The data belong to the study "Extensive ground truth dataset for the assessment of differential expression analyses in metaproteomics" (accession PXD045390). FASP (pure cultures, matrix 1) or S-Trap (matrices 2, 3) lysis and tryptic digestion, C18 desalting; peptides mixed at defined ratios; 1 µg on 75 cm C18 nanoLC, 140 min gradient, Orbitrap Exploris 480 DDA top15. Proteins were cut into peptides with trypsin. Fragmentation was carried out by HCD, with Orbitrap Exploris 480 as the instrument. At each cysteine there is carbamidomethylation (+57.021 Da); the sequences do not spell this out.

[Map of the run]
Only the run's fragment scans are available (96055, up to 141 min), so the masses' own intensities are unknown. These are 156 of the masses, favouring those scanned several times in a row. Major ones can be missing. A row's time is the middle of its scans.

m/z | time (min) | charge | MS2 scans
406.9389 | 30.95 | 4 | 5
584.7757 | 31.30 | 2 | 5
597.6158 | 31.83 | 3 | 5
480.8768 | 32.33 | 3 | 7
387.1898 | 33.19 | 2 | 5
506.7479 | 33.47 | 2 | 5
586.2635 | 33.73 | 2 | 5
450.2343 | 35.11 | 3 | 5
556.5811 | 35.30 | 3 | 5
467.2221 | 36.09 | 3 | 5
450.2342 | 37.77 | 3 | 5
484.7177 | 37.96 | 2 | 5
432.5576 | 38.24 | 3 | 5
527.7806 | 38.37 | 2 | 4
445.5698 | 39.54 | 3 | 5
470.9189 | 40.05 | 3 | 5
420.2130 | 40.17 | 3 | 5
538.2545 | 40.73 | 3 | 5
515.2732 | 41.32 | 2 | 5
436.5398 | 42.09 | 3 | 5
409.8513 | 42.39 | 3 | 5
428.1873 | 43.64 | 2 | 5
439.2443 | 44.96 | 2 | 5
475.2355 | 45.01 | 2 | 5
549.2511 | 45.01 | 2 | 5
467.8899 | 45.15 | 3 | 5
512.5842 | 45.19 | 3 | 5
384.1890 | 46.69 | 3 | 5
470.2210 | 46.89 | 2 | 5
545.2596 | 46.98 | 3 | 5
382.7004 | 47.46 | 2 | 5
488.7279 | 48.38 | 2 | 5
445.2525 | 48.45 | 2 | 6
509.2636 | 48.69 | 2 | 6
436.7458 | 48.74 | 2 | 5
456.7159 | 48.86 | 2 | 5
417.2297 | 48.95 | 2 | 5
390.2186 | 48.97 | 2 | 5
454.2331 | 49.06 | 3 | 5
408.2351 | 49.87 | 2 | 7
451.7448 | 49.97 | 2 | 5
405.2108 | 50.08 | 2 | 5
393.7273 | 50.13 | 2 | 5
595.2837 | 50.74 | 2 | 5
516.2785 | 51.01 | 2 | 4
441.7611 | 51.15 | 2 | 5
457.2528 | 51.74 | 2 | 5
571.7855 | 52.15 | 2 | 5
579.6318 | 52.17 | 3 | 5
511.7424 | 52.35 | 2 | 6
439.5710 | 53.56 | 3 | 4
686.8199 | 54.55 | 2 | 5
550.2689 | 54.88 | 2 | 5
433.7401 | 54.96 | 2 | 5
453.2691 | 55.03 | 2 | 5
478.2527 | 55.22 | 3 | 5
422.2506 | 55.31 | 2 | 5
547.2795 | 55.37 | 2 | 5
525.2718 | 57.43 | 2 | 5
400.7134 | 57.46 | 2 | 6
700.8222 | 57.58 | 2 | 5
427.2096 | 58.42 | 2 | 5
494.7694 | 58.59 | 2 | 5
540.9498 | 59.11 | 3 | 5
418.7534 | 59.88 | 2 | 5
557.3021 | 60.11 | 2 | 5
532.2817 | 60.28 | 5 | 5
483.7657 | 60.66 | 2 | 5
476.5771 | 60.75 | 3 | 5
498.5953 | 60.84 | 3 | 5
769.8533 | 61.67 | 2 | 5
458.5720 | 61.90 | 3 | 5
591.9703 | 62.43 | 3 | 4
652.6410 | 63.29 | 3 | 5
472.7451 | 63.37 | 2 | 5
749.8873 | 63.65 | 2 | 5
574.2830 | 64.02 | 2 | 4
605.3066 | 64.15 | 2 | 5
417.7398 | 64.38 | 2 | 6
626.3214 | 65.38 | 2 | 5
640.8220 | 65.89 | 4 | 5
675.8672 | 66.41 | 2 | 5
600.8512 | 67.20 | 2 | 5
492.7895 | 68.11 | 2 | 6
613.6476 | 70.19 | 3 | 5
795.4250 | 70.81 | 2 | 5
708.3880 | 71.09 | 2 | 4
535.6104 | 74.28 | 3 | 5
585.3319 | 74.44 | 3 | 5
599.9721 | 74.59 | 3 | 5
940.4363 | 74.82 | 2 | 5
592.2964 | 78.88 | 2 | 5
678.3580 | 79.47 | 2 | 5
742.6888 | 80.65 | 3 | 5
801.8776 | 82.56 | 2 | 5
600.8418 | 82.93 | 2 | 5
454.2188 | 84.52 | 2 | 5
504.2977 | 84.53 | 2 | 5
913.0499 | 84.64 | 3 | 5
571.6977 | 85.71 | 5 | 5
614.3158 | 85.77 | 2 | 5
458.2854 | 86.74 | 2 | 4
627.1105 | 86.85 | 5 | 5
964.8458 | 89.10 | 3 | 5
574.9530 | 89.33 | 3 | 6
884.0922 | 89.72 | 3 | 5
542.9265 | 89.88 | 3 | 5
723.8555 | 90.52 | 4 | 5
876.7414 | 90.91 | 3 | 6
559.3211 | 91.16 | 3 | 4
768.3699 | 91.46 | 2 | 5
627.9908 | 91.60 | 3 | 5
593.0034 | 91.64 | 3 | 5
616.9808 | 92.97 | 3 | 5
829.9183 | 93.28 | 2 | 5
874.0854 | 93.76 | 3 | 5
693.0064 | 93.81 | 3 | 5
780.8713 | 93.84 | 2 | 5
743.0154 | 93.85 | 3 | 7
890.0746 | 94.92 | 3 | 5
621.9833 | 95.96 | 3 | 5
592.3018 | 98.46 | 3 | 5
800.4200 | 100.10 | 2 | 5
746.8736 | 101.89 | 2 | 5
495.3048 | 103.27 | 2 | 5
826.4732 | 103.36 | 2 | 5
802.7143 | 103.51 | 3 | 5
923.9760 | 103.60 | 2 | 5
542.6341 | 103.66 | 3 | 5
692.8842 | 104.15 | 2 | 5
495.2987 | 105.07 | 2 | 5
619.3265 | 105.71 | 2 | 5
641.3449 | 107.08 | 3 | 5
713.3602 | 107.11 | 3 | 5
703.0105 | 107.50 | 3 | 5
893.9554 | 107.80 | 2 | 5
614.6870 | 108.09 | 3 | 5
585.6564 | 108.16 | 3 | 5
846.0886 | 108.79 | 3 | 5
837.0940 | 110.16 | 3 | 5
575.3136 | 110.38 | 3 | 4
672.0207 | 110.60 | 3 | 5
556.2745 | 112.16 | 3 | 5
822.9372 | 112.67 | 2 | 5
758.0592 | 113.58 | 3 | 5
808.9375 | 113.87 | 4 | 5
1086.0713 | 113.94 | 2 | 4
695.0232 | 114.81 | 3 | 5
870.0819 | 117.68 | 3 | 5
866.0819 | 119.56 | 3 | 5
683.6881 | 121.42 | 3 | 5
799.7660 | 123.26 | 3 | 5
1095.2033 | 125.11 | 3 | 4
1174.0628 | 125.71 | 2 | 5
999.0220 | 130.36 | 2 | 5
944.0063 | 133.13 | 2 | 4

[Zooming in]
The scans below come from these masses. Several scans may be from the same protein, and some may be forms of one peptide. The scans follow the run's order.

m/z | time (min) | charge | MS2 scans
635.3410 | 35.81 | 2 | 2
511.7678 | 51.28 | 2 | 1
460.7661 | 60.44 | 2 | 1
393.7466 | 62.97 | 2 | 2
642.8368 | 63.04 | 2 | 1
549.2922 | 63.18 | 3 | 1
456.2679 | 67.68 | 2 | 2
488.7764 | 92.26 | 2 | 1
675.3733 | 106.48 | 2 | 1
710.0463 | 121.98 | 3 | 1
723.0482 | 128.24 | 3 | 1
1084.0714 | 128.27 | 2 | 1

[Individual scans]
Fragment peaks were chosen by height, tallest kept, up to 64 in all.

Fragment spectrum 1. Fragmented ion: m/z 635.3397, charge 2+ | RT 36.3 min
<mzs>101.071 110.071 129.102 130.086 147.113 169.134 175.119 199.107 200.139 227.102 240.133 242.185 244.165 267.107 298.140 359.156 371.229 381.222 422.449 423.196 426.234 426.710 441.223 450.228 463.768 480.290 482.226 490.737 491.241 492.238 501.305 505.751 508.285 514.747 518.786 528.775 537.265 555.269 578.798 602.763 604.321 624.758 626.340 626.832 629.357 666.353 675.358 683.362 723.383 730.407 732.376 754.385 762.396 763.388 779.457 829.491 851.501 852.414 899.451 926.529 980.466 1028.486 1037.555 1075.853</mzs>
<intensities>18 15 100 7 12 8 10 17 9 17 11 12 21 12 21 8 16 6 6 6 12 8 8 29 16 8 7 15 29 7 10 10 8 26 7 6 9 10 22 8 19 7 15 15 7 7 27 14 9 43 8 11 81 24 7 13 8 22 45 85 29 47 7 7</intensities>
Peak identities: 110.071 is immonium H, 175.119 is y(1), 242.185 is b(2), 371.229 is b(3), 381.222 is b(7)-H2O^2, 441.223 is y(8)-H2O^2, 450.228 is y(8)^2, 480.290 is a(4), 491.241 is y(4), 505.751 is y(9)-H2O^2, 508.285 is b(4), 514.747 is y(9)^2, 578.798 is y(10)^2, 604.321 is y(5), 626.340 is parent-H2O^2, 626.832 is parent-NH3^2, 666.353 is b(6), 675.358 is y(6), 762.396 is y(7), 899.451 is y(8), 1028.486 is y(9)
Best hit: LKEHSAIGCVR
Match confidence: 99%
Source protein: Epimerase involved in vicibactin siderophore synthesis (vbsL, Q1M4E2, Rhizobium johnstonii)

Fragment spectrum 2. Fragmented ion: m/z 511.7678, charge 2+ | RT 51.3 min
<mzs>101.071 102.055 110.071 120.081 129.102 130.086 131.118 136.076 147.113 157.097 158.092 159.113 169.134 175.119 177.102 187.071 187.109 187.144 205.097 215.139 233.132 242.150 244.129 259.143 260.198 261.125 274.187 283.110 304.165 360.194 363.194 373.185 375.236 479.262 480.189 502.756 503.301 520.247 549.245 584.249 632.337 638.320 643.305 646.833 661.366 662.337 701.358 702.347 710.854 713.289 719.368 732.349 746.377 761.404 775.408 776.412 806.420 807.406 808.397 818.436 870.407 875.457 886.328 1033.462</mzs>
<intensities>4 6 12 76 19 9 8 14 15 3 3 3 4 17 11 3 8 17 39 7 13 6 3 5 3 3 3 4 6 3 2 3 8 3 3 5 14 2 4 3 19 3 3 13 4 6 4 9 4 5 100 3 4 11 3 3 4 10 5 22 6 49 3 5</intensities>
Peak identities: 101.071 is immonium Q, 102.055 is immonium E, 120.081 is immonium F, 129.102 is internal GV-CO, 157.097 is internal GV, 158.092 is y(1)-NH3, 159.113 is internal VS-CO, 175.119 is y(1), 177.102 is a(2), 187.109 is internal VS, 205.097 is b(2), 244.129 is internal GVS, 274.187 is y(2), 304.165 is b(3), 373.185 is b(4)-H2O, 375.236 is y(3), 632.337 is y(5), 701.358 is y(6)-H2O, 702.347 is y(6)-NH3, 719.368 is y(6), 818.436 is y(7), 875.457 is y(8)
Best hit: FGVSEQTVR
Match confidence: 99%
Source protein: Epimerase involved in vicibactin siderophore synthesis (vbsL, Q1M4E2, Rhizobium johnstonii)

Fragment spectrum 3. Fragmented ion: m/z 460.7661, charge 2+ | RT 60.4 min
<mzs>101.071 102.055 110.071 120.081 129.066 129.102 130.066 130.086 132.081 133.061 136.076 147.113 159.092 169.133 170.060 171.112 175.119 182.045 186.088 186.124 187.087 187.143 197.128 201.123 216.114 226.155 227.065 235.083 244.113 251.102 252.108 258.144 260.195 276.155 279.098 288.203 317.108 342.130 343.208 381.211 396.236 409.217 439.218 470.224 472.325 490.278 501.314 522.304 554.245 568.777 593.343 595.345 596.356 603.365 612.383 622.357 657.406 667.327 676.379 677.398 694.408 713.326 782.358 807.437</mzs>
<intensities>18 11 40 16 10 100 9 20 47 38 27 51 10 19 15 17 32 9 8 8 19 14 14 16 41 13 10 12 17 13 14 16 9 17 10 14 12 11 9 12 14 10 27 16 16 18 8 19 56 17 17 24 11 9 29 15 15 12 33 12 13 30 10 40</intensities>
Peak identities: 101.071 is immonium Q, 120.081 is immonium F, 129.102 is y(1)-H2O, 130.086 is y(1)-NH3, 147.113 is y(1), 171.112 is b(2), 381.211 is y(3), 409.217 is b(5)-H2O, 522.304 is b(6)-H2O, 622.357 is y(6), 807.437 is y(8)
Best hit: IGQGAISFK
Match confidence: 80%
Source protein: ATP-binding component of ABC transporter (RL1534, Q1MJ31, Rhizobium johnstonii), if the peptide is right
Probable co-eluting peptide: SNDLFAPR, charge 2, m/z 460.24; its peaks: 175.119 is y(1), 317.108 is b(3), 343.208 is y(3), 490.278 is y(4), 603.365 is y(5)

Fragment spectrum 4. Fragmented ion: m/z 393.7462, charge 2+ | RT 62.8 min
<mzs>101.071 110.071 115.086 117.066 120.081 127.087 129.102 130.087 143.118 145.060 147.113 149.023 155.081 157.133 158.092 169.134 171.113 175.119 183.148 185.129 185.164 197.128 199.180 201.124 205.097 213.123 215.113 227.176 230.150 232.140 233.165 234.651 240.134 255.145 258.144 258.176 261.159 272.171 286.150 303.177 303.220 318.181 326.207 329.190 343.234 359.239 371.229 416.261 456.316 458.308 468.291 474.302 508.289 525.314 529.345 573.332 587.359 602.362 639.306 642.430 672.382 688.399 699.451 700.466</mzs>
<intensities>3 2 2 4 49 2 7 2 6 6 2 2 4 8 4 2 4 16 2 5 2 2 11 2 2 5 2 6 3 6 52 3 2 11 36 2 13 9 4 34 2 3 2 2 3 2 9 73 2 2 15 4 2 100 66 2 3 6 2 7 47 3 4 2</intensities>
Peak identities: 117.066 is a(2), 145.060 is b(2), 158.092 is y(1)-NH3, 175.119 is y(1), 215.113 is y(2)-NH3, 230.150 is a(3), 232.140 is y(2), 240.134 is b(3)-H2O, 258.144 is b(3), 286.150 is y(3)-NH3, 303.177 is y(3), 343.234 is a(4), 371.229 is b(4), 416.261 is y(4), 529.345 is y(5), 642.430 is y(6), 699.451 is y(7)
Best hit: SGLLLAGR
Match confidence: 99%
Source protein: Epimerase involved in vicibactin siderophore synthesis (vbsL, Q1M4E2, Rhizobium johnstonii)
Probable co-eluting peptide: IFGPVPR, charge 2, m/z 393.24; its peaks: 261.159 is b(2), 272.171 is y(2), 318.181 is b(3), 468.291 is y(4), 525.314 is y(5), 672.382 is y(6)

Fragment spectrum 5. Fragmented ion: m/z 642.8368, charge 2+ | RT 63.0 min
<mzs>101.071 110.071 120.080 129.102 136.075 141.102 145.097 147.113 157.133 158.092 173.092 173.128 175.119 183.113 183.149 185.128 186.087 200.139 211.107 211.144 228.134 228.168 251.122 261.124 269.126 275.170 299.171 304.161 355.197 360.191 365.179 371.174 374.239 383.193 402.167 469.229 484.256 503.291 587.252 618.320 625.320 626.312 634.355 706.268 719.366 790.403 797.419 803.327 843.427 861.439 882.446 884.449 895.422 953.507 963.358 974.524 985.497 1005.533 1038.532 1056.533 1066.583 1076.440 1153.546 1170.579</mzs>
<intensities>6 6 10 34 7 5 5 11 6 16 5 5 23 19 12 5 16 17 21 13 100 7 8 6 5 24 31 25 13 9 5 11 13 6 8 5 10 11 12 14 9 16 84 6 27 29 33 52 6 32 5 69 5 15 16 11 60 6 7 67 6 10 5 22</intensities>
Peak identities: 129.102 is y(1)-H2O, 136.075 is immonium Y, 145.097 is internal AT-CO, 147.113 is y(1), 158.092 is internal NA-CO, 173.092 is internal AT, 186.087 is internal NA, 200.139 is a(2), 211.107 is b(2)-NH3, 228.134 is b(2), 261.124 is internal YP, 275.170 is y(3), 299.171 is b(3), 360.191 is internal PYV, 374.239 is y(4), 383.193 is b(4)-NH3, 634.355 is y(6), 797.419 is y(7), 884.449 is y(8), 985.497 is y(9), 1038.532 is y(10)-H2O, 1056.533 is y(10), 1153.546 is y(11)-NH3, 1170.579 is y(11)
Best hit: INATSYPYVGAK picked at isotope +1
Match confidence: 99%
Source protein: Epimerase involved in vicibactin siderophore synthesis (vbsL, Q1M4E2, Rhizobium johnstonii)

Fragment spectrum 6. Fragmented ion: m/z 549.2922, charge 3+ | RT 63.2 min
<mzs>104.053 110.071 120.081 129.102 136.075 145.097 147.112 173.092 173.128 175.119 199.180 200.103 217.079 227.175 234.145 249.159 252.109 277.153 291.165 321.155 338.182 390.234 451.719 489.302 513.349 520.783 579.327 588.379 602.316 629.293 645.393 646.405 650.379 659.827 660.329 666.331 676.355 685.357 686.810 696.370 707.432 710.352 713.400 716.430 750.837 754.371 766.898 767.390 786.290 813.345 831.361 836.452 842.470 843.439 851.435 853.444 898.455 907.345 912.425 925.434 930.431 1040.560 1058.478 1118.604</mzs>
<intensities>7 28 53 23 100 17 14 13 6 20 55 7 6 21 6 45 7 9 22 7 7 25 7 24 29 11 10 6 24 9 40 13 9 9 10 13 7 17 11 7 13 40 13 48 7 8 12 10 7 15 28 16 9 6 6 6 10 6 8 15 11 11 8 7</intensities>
Peak identities: 110.071 is immonium H, 129.102 is y(1)-H2O, 136.075 is immonium Y, 147.112 is y(1), 234.145 is y(2), 249.159 is a(2), 252.109 is internal GGH, 277.153 is b(2), 291.165 is y(3), 390.234 is y(4), 489.302 is y(5), 645.393 is y(7), 676.355 is y(15)-H2O^2, 685.357 is y(15)^2, 716.430 is y(8), 813.345 is b(8)-H2O, 831.361 is b(8), 912.425 is b(9)-H2O, 930.431 is b(9), 1118.604 is y(12)
Best hit: YLGGHSDTVAGVVVGSK
Match confidence: 99%
Source protein: Epimerase involved in vicibactin siderophore synthesis (vbsL, Q1M4E2, Rhizobium johnstonii)

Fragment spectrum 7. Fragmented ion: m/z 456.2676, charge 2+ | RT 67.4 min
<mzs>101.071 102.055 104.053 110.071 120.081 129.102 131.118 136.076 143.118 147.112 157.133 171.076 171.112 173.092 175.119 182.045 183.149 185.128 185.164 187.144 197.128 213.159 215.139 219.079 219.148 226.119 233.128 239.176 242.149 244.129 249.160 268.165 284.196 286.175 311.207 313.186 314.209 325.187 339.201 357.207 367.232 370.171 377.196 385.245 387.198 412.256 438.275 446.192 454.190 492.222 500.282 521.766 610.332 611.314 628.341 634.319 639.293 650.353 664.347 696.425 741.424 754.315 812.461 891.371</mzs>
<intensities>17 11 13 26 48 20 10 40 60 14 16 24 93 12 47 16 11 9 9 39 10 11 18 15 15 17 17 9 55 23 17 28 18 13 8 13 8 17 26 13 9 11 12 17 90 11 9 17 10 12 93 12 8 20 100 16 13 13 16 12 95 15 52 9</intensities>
Peak identities: 101.071 is immonium Q, 143.118 is a(2), 157.133 is internal AL-CO, 171.112 is b(2), 175.119 is y(1), 185.128 is internal AL, 242.149 is internal LQ, 284.196 is b(3), 313.186 is internal ALQ, 339.201 is internal QIP, 370.171 is y(3)-NH3, 387.198 is y(3), 412.256 is b(4), 500.282 is y(4), 610.332 is y(5)-H2O, 611.314 is y(5)-NH3, 628.341 is y(5), 741.424 is y(6), 812.461 is y(7)
Best hit: VALQIPDR
Match confidence: 99%
Source protein: Epimerase involved in vicibactin siderophore synthesis (vbsL, Q1M4E2, Rhizobium johnstonii)
Probable co-eluting peptide: DM(ox)TIHDFDMAR, charge 3, m/z 456.53; its peaks: 377.196 is y(3), 492.222 is y(4), 639.293 is y(5), 754.315 is y(6), 891.371 is y(7)

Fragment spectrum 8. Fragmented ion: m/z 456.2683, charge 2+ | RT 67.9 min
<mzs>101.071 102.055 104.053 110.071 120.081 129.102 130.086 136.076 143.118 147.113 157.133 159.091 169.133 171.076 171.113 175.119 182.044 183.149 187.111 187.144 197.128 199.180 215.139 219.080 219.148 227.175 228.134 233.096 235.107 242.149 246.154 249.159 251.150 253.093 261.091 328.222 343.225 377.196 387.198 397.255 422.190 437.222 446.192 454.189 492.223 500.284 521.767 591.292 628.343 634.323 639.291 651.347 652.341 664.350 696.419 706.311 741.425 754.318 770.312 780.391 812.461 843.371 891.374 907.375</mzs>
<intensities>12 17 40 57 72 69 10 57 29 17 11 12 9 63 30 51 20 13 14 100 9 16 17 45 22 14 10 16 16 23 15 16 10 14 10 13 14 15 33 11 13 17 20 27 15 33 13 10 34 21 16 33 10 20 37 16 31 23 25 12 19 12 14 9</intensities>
The same precursor as scan 7 and at about the same time. The peaks in common include scan 7's b(2), y(1), y(3), y(4), y(5), y(6) and y(7).
Peak identities: 101.071 is immonium Q, 143.118 is a(2), 171.113 is b(2), 175.119 is y(1), 387.198 is y(3), 500.284 is y(4), 628.343 is y(5), 741.425 is y(6), 812.461 is y(7)
Best hit: VALQIPDR
Match confidence: 99%
Source protein: Epimerase involved in vicibactin siderophore synthesis (vbsL, Q1M4E2, Rhizobium johnstonii)
Probable co-eluting peptide: DM(ox)TIHDFDMAR, charge 3, m/z 456.53; its peaks: 246.154 is y(2), 377.196 is y(3), 492.223 is y(4), 639.291 is y(5), 754.318 is y(6), 891.374 is y(7)

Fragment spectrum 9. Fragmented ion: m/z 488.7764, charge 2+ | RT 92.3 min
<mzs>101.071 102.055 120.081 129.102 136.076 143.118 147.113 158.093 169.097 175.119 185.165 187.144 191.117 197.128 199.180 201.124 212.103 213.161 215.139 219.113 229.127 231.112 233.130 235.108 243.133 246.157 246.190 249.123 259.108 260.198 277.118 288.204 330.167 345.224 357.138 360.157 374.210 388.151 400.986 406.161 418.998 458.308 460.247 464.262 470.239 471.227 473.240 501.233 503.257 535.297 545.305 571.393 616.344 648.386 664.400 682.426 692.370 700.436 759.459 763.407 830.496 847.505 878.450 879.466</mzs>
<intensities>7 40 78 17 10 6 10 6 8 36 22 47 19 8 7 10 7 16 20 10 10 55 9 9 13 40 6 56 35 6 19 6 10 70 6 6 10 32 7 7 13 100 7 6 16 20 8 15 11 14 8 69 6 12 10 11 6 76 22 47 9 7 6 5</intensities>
Peak identities: 102.055 is a(1), 120.081 is immonium F, 158.093 is y(1)-NH3, 175.119 is y(1), 185.165 is internal LV-CO, 213.161 is internal LV, 215.139 is internal EL-CO, 229.127 is y(2)-NH3, 243.133 is internal EL, 246.157 is y(2), 249.123 is a(2), 259.108 is b(2)-H2O, 277.118 is b(2), 345.224 is y(3), 388.151 is b(3)-H2O, 406.161 is b(3), 458.308 is y(4), 501.233 is b(4)-H2O, 571.393 is y(5), 682.426 is y(6)-H2O, 700.436 is y(6), 847.505 is y(7)
Best hit: EFELLVAR
Match confidence: 99%
Source protein: Epimerase involved in vicibactin siderophore synthesis (vbsL, Q1M4E2, Rhizobium johnstonii)

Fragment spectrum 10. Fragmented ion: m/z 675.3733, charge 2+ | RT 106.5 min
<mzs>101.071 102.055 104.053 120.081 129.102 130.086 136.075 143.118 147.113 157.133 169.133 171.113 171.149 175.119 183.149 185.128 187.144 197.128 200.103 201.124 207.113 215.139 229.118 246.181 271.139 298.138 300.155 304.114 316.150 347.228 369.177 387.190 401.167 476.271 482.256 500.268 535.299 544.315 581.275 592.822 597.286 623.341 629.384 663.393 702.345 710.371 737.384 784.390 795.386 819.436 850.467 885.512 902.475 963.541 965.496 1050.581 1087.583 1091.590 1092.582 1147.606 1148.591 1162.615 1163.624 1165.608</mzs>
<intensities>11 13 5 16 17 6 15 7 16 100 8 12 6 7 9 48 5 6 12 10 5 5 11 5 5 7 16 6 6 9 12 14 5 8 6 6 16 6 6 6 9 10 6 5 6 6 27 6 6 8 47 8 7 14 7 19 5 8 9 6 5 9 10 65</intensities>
Peak identities: 102.055 is immonium E, 120.081 is immonium F, 129.102 is y(1)-H2O, 130.086 is y(1)-NH3, 147.113 is y(1), 157.133 is a(2), 185.128 is b(2), 201.124 is internal SL, 229.118 is internal ID, 246.181 is y(2), 298.138 is internal IDS-H2O, 300.155 is b(3), 316.150 is internal IDS, 347.228 is y(3), 369.177 is b(4)-H2O, 387.190 is b(4), 476.271 is y(4), 482.256 is b(5)-H2O, 500.268 is b(5), 623.341 is y(5), 710.371 is b(7)-NH3, 737.384 is y(6), 850.467 is y(7), 1050.581 is y(9), 1147.606 is y(10)-H2O, 1148.591 is y(10)-NH3, 1165.608 is y(10)
Best hit: AIDSLLNFETVK
Match confidence: 90%
Source protein: ATP-binding component of ABC transporter (RL1534, Q1MJ31, Rhizobium johnstonii)
Probable co-eluting peptide: GKTDLISVAVEPTDSPVIAQALAGEEIKPGPHK, charge 5, m/z 674.37; its peaks: 535.299 is y(5), 663.393 is y(6), 1091.590 is y(10), 1162.615 is y(11)

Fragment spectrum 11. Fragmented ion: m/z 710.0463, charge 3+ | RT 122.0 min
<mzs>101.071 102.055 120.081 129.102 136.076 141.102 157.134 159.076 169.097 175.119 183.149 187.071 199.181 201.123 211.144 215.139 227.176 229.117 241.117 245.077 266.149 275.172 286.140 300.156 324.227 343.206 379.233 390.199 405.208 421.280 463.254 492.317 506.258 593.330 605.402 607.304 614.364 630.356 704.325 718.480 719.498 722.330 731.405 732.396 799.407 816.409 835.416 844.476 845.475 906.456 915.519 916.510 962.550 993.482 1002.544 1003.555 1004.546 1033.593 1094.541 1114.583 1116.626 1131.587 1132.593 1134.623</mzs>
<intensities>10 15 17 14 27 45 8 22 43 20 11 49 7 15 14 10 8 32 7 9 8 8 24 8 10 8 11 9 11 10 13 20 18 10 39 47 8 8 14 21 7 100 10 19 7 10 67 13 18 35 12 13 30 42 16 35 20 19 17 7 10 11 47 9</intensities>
Peak identities: 102.055 is immonium E, 141.102 is a(2), 159.076 is internal SA, 169.097 is b(2), 175.119 is y(1), 183.149 is internal PI-CO, 199.181 is internal IL-CO, 201.123 is internal LD-CO, 211.144 is internal PI, 227.176 is internal IL, 229.117 is internal LD, 245.077 is internal DE, 266.149 is b(3), 300.156 is internal ALD, 324.227 is internal PIL, 379.233 is b(4), 405.208 is y(3), 421.280 is internal PPIL, 492.317 is b(5), 506.258 is y(4), 605.402 is b(6), 607.304 is y(5), 704.325 is y(6)-H2O, 718.480 is b(7), 722.330 is y(6), 835.416 is y(7), 906.456 is y(8), 962.550 is b(9), 993.482 is y(9), 1033.593 is b(10), 1094.541 is y(10), 1116.626 is b(11)-H2O
Best hit: APPILILDEATSALDTTTER picked at isotope +1
Match confidence: 99%
Source protein: ATP-binding component of ABC transporter (RL1534, Q1MJ31, Rhizobium johnstonii)

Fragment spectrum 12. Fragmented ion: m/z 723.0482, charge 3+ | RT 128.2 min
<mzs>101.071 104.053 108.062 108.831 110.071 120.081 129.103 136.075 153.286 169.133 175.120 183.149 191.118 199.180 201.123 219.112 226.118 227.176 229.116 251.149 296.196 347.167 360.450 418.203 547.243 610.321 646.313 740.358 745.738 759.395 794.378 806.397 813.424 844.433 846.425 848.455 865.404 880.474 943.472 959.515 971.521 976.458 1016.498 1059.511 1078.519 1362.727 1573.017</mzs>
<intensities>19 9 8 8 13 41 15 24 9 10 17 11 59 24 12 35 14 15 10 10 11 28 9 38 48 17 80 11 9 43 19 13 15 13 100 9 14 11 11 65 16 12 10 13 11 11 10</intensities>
Peak identities: 120.081 is immonium F, 175.120 is y(1), 191.118 is a(2), 199.180 is internal IL-CO, 201.123 is internal LS, 219.112 is b(2), 227.176 is internal IL, 229.116 is internal VE, 347.167 is y(3), 418.203 is y(4), 547.243 is y(5), 646.313 is y(6), 759.395 is y(7), 806.397 is b(9), 846.425 is y(8), 959.515 is y(9), 976.458 is b(11)-H2O
Best hit: AFSSGTAAITSTILSLVEAGDR
Match confidence: 90%
Source protein: Epimerase involved in vicibactin siderophore synthesis (vbsL, Q1M4E2, Rhizobium johnstonii)

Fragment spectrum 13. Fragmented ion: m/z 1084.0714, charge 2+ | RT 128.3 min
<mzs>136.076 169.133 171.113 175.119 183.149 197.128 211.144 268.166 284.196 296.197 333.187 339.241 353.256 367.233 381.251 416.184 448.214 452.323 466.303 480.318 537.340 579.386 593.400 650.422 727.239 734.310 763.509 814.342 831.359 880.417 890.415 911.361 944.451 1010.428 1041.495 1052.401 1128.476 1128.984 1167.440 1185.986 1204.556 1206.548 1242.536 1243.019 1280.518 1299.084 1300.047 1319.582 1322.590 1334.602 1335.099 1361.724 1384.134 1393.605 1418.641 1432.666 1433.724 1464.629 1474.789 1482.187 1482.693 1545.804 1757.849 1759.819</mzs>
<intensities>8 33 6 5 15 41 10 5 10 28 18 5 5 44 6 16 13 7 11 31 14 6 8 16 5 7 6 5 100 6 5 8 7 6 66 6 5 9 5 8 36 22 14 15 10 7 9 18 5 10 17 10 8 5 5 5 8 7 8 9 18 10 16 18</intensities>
Peak identities: 175.119 is y(1), 1361.724 is y(13), 1474.789 is y(14)
Best hit: AFSSGTAAITSTILSLVEAGDR
Match confidence: 60%
Not ruled out: PQGEPLLRPDLRHPDDRR 5%
The evidence is split between these peptides.
Source protein: Epimerase involved in vicibactin siderophore synthesis (vbsL, Q1M4E2, Rhizobium johnstonii), if the peptide is right

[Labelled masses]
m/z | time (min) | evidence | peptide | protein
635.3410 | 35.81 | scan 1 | LKEHSAIGCVR | vbsL
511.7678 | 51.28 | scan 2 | FGVSEQTVR | vbsL
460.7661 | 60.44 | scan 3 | IGQGAISFK (uncertain) | ATP-binding component of ABC transporter (Q1MJ31), if the peptide is right
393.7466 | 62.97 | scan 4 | SGLLLAGR | vbsL
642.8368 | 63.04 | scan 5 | INATSYPYVGAK picked at isotope +1 | vbsL
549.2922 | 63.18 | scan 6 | YLGGHSDTVAGVVVGSK | vbsL
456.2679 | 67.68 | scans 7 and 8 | VALQIPDR | vbsL
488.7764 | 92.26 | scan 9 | EFELLVAR | vbsL
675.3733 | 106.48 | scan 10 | AIDSLLNFETVK | ATP-binding component of ABC transporter (Q1MJ31)
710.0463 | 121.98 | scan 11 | APPILILDEATSALDTTTER picked at isotope +1 | ATP-binding component of ABC transporter (Q1MJ31)
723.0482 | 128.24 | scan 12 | AFSSGTAAITSTILSLVEAGDR | vbsL
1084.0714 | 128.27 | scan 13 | AFSSGTAAITSTILSLVEAGDR (uncertain) | vbsL, if the peptide is right

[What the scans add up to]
- Scans 1, 2, 4, 5, 6, 7, 8, 9 and 12: 8 peptides of Epimerase involved in vicibactin siderophore synthesis (vbsL, Q1M4E2, Rhizobium johnstonii). These scans cover residues 74-81, 90-111, 216-232, 238-249, 275-293, 351-358 and 365-373 of its 397 residues. Scan 13 may belong here too.
- Scans 10 and 11: 2 peptides of ATP-binding component of ABC transporter (RL1534, Q1MJ31, Rhizobium johnstonii). These scans cover residues 224-235 and 515-534 of its 625 residues. Scan 3 may belong here too.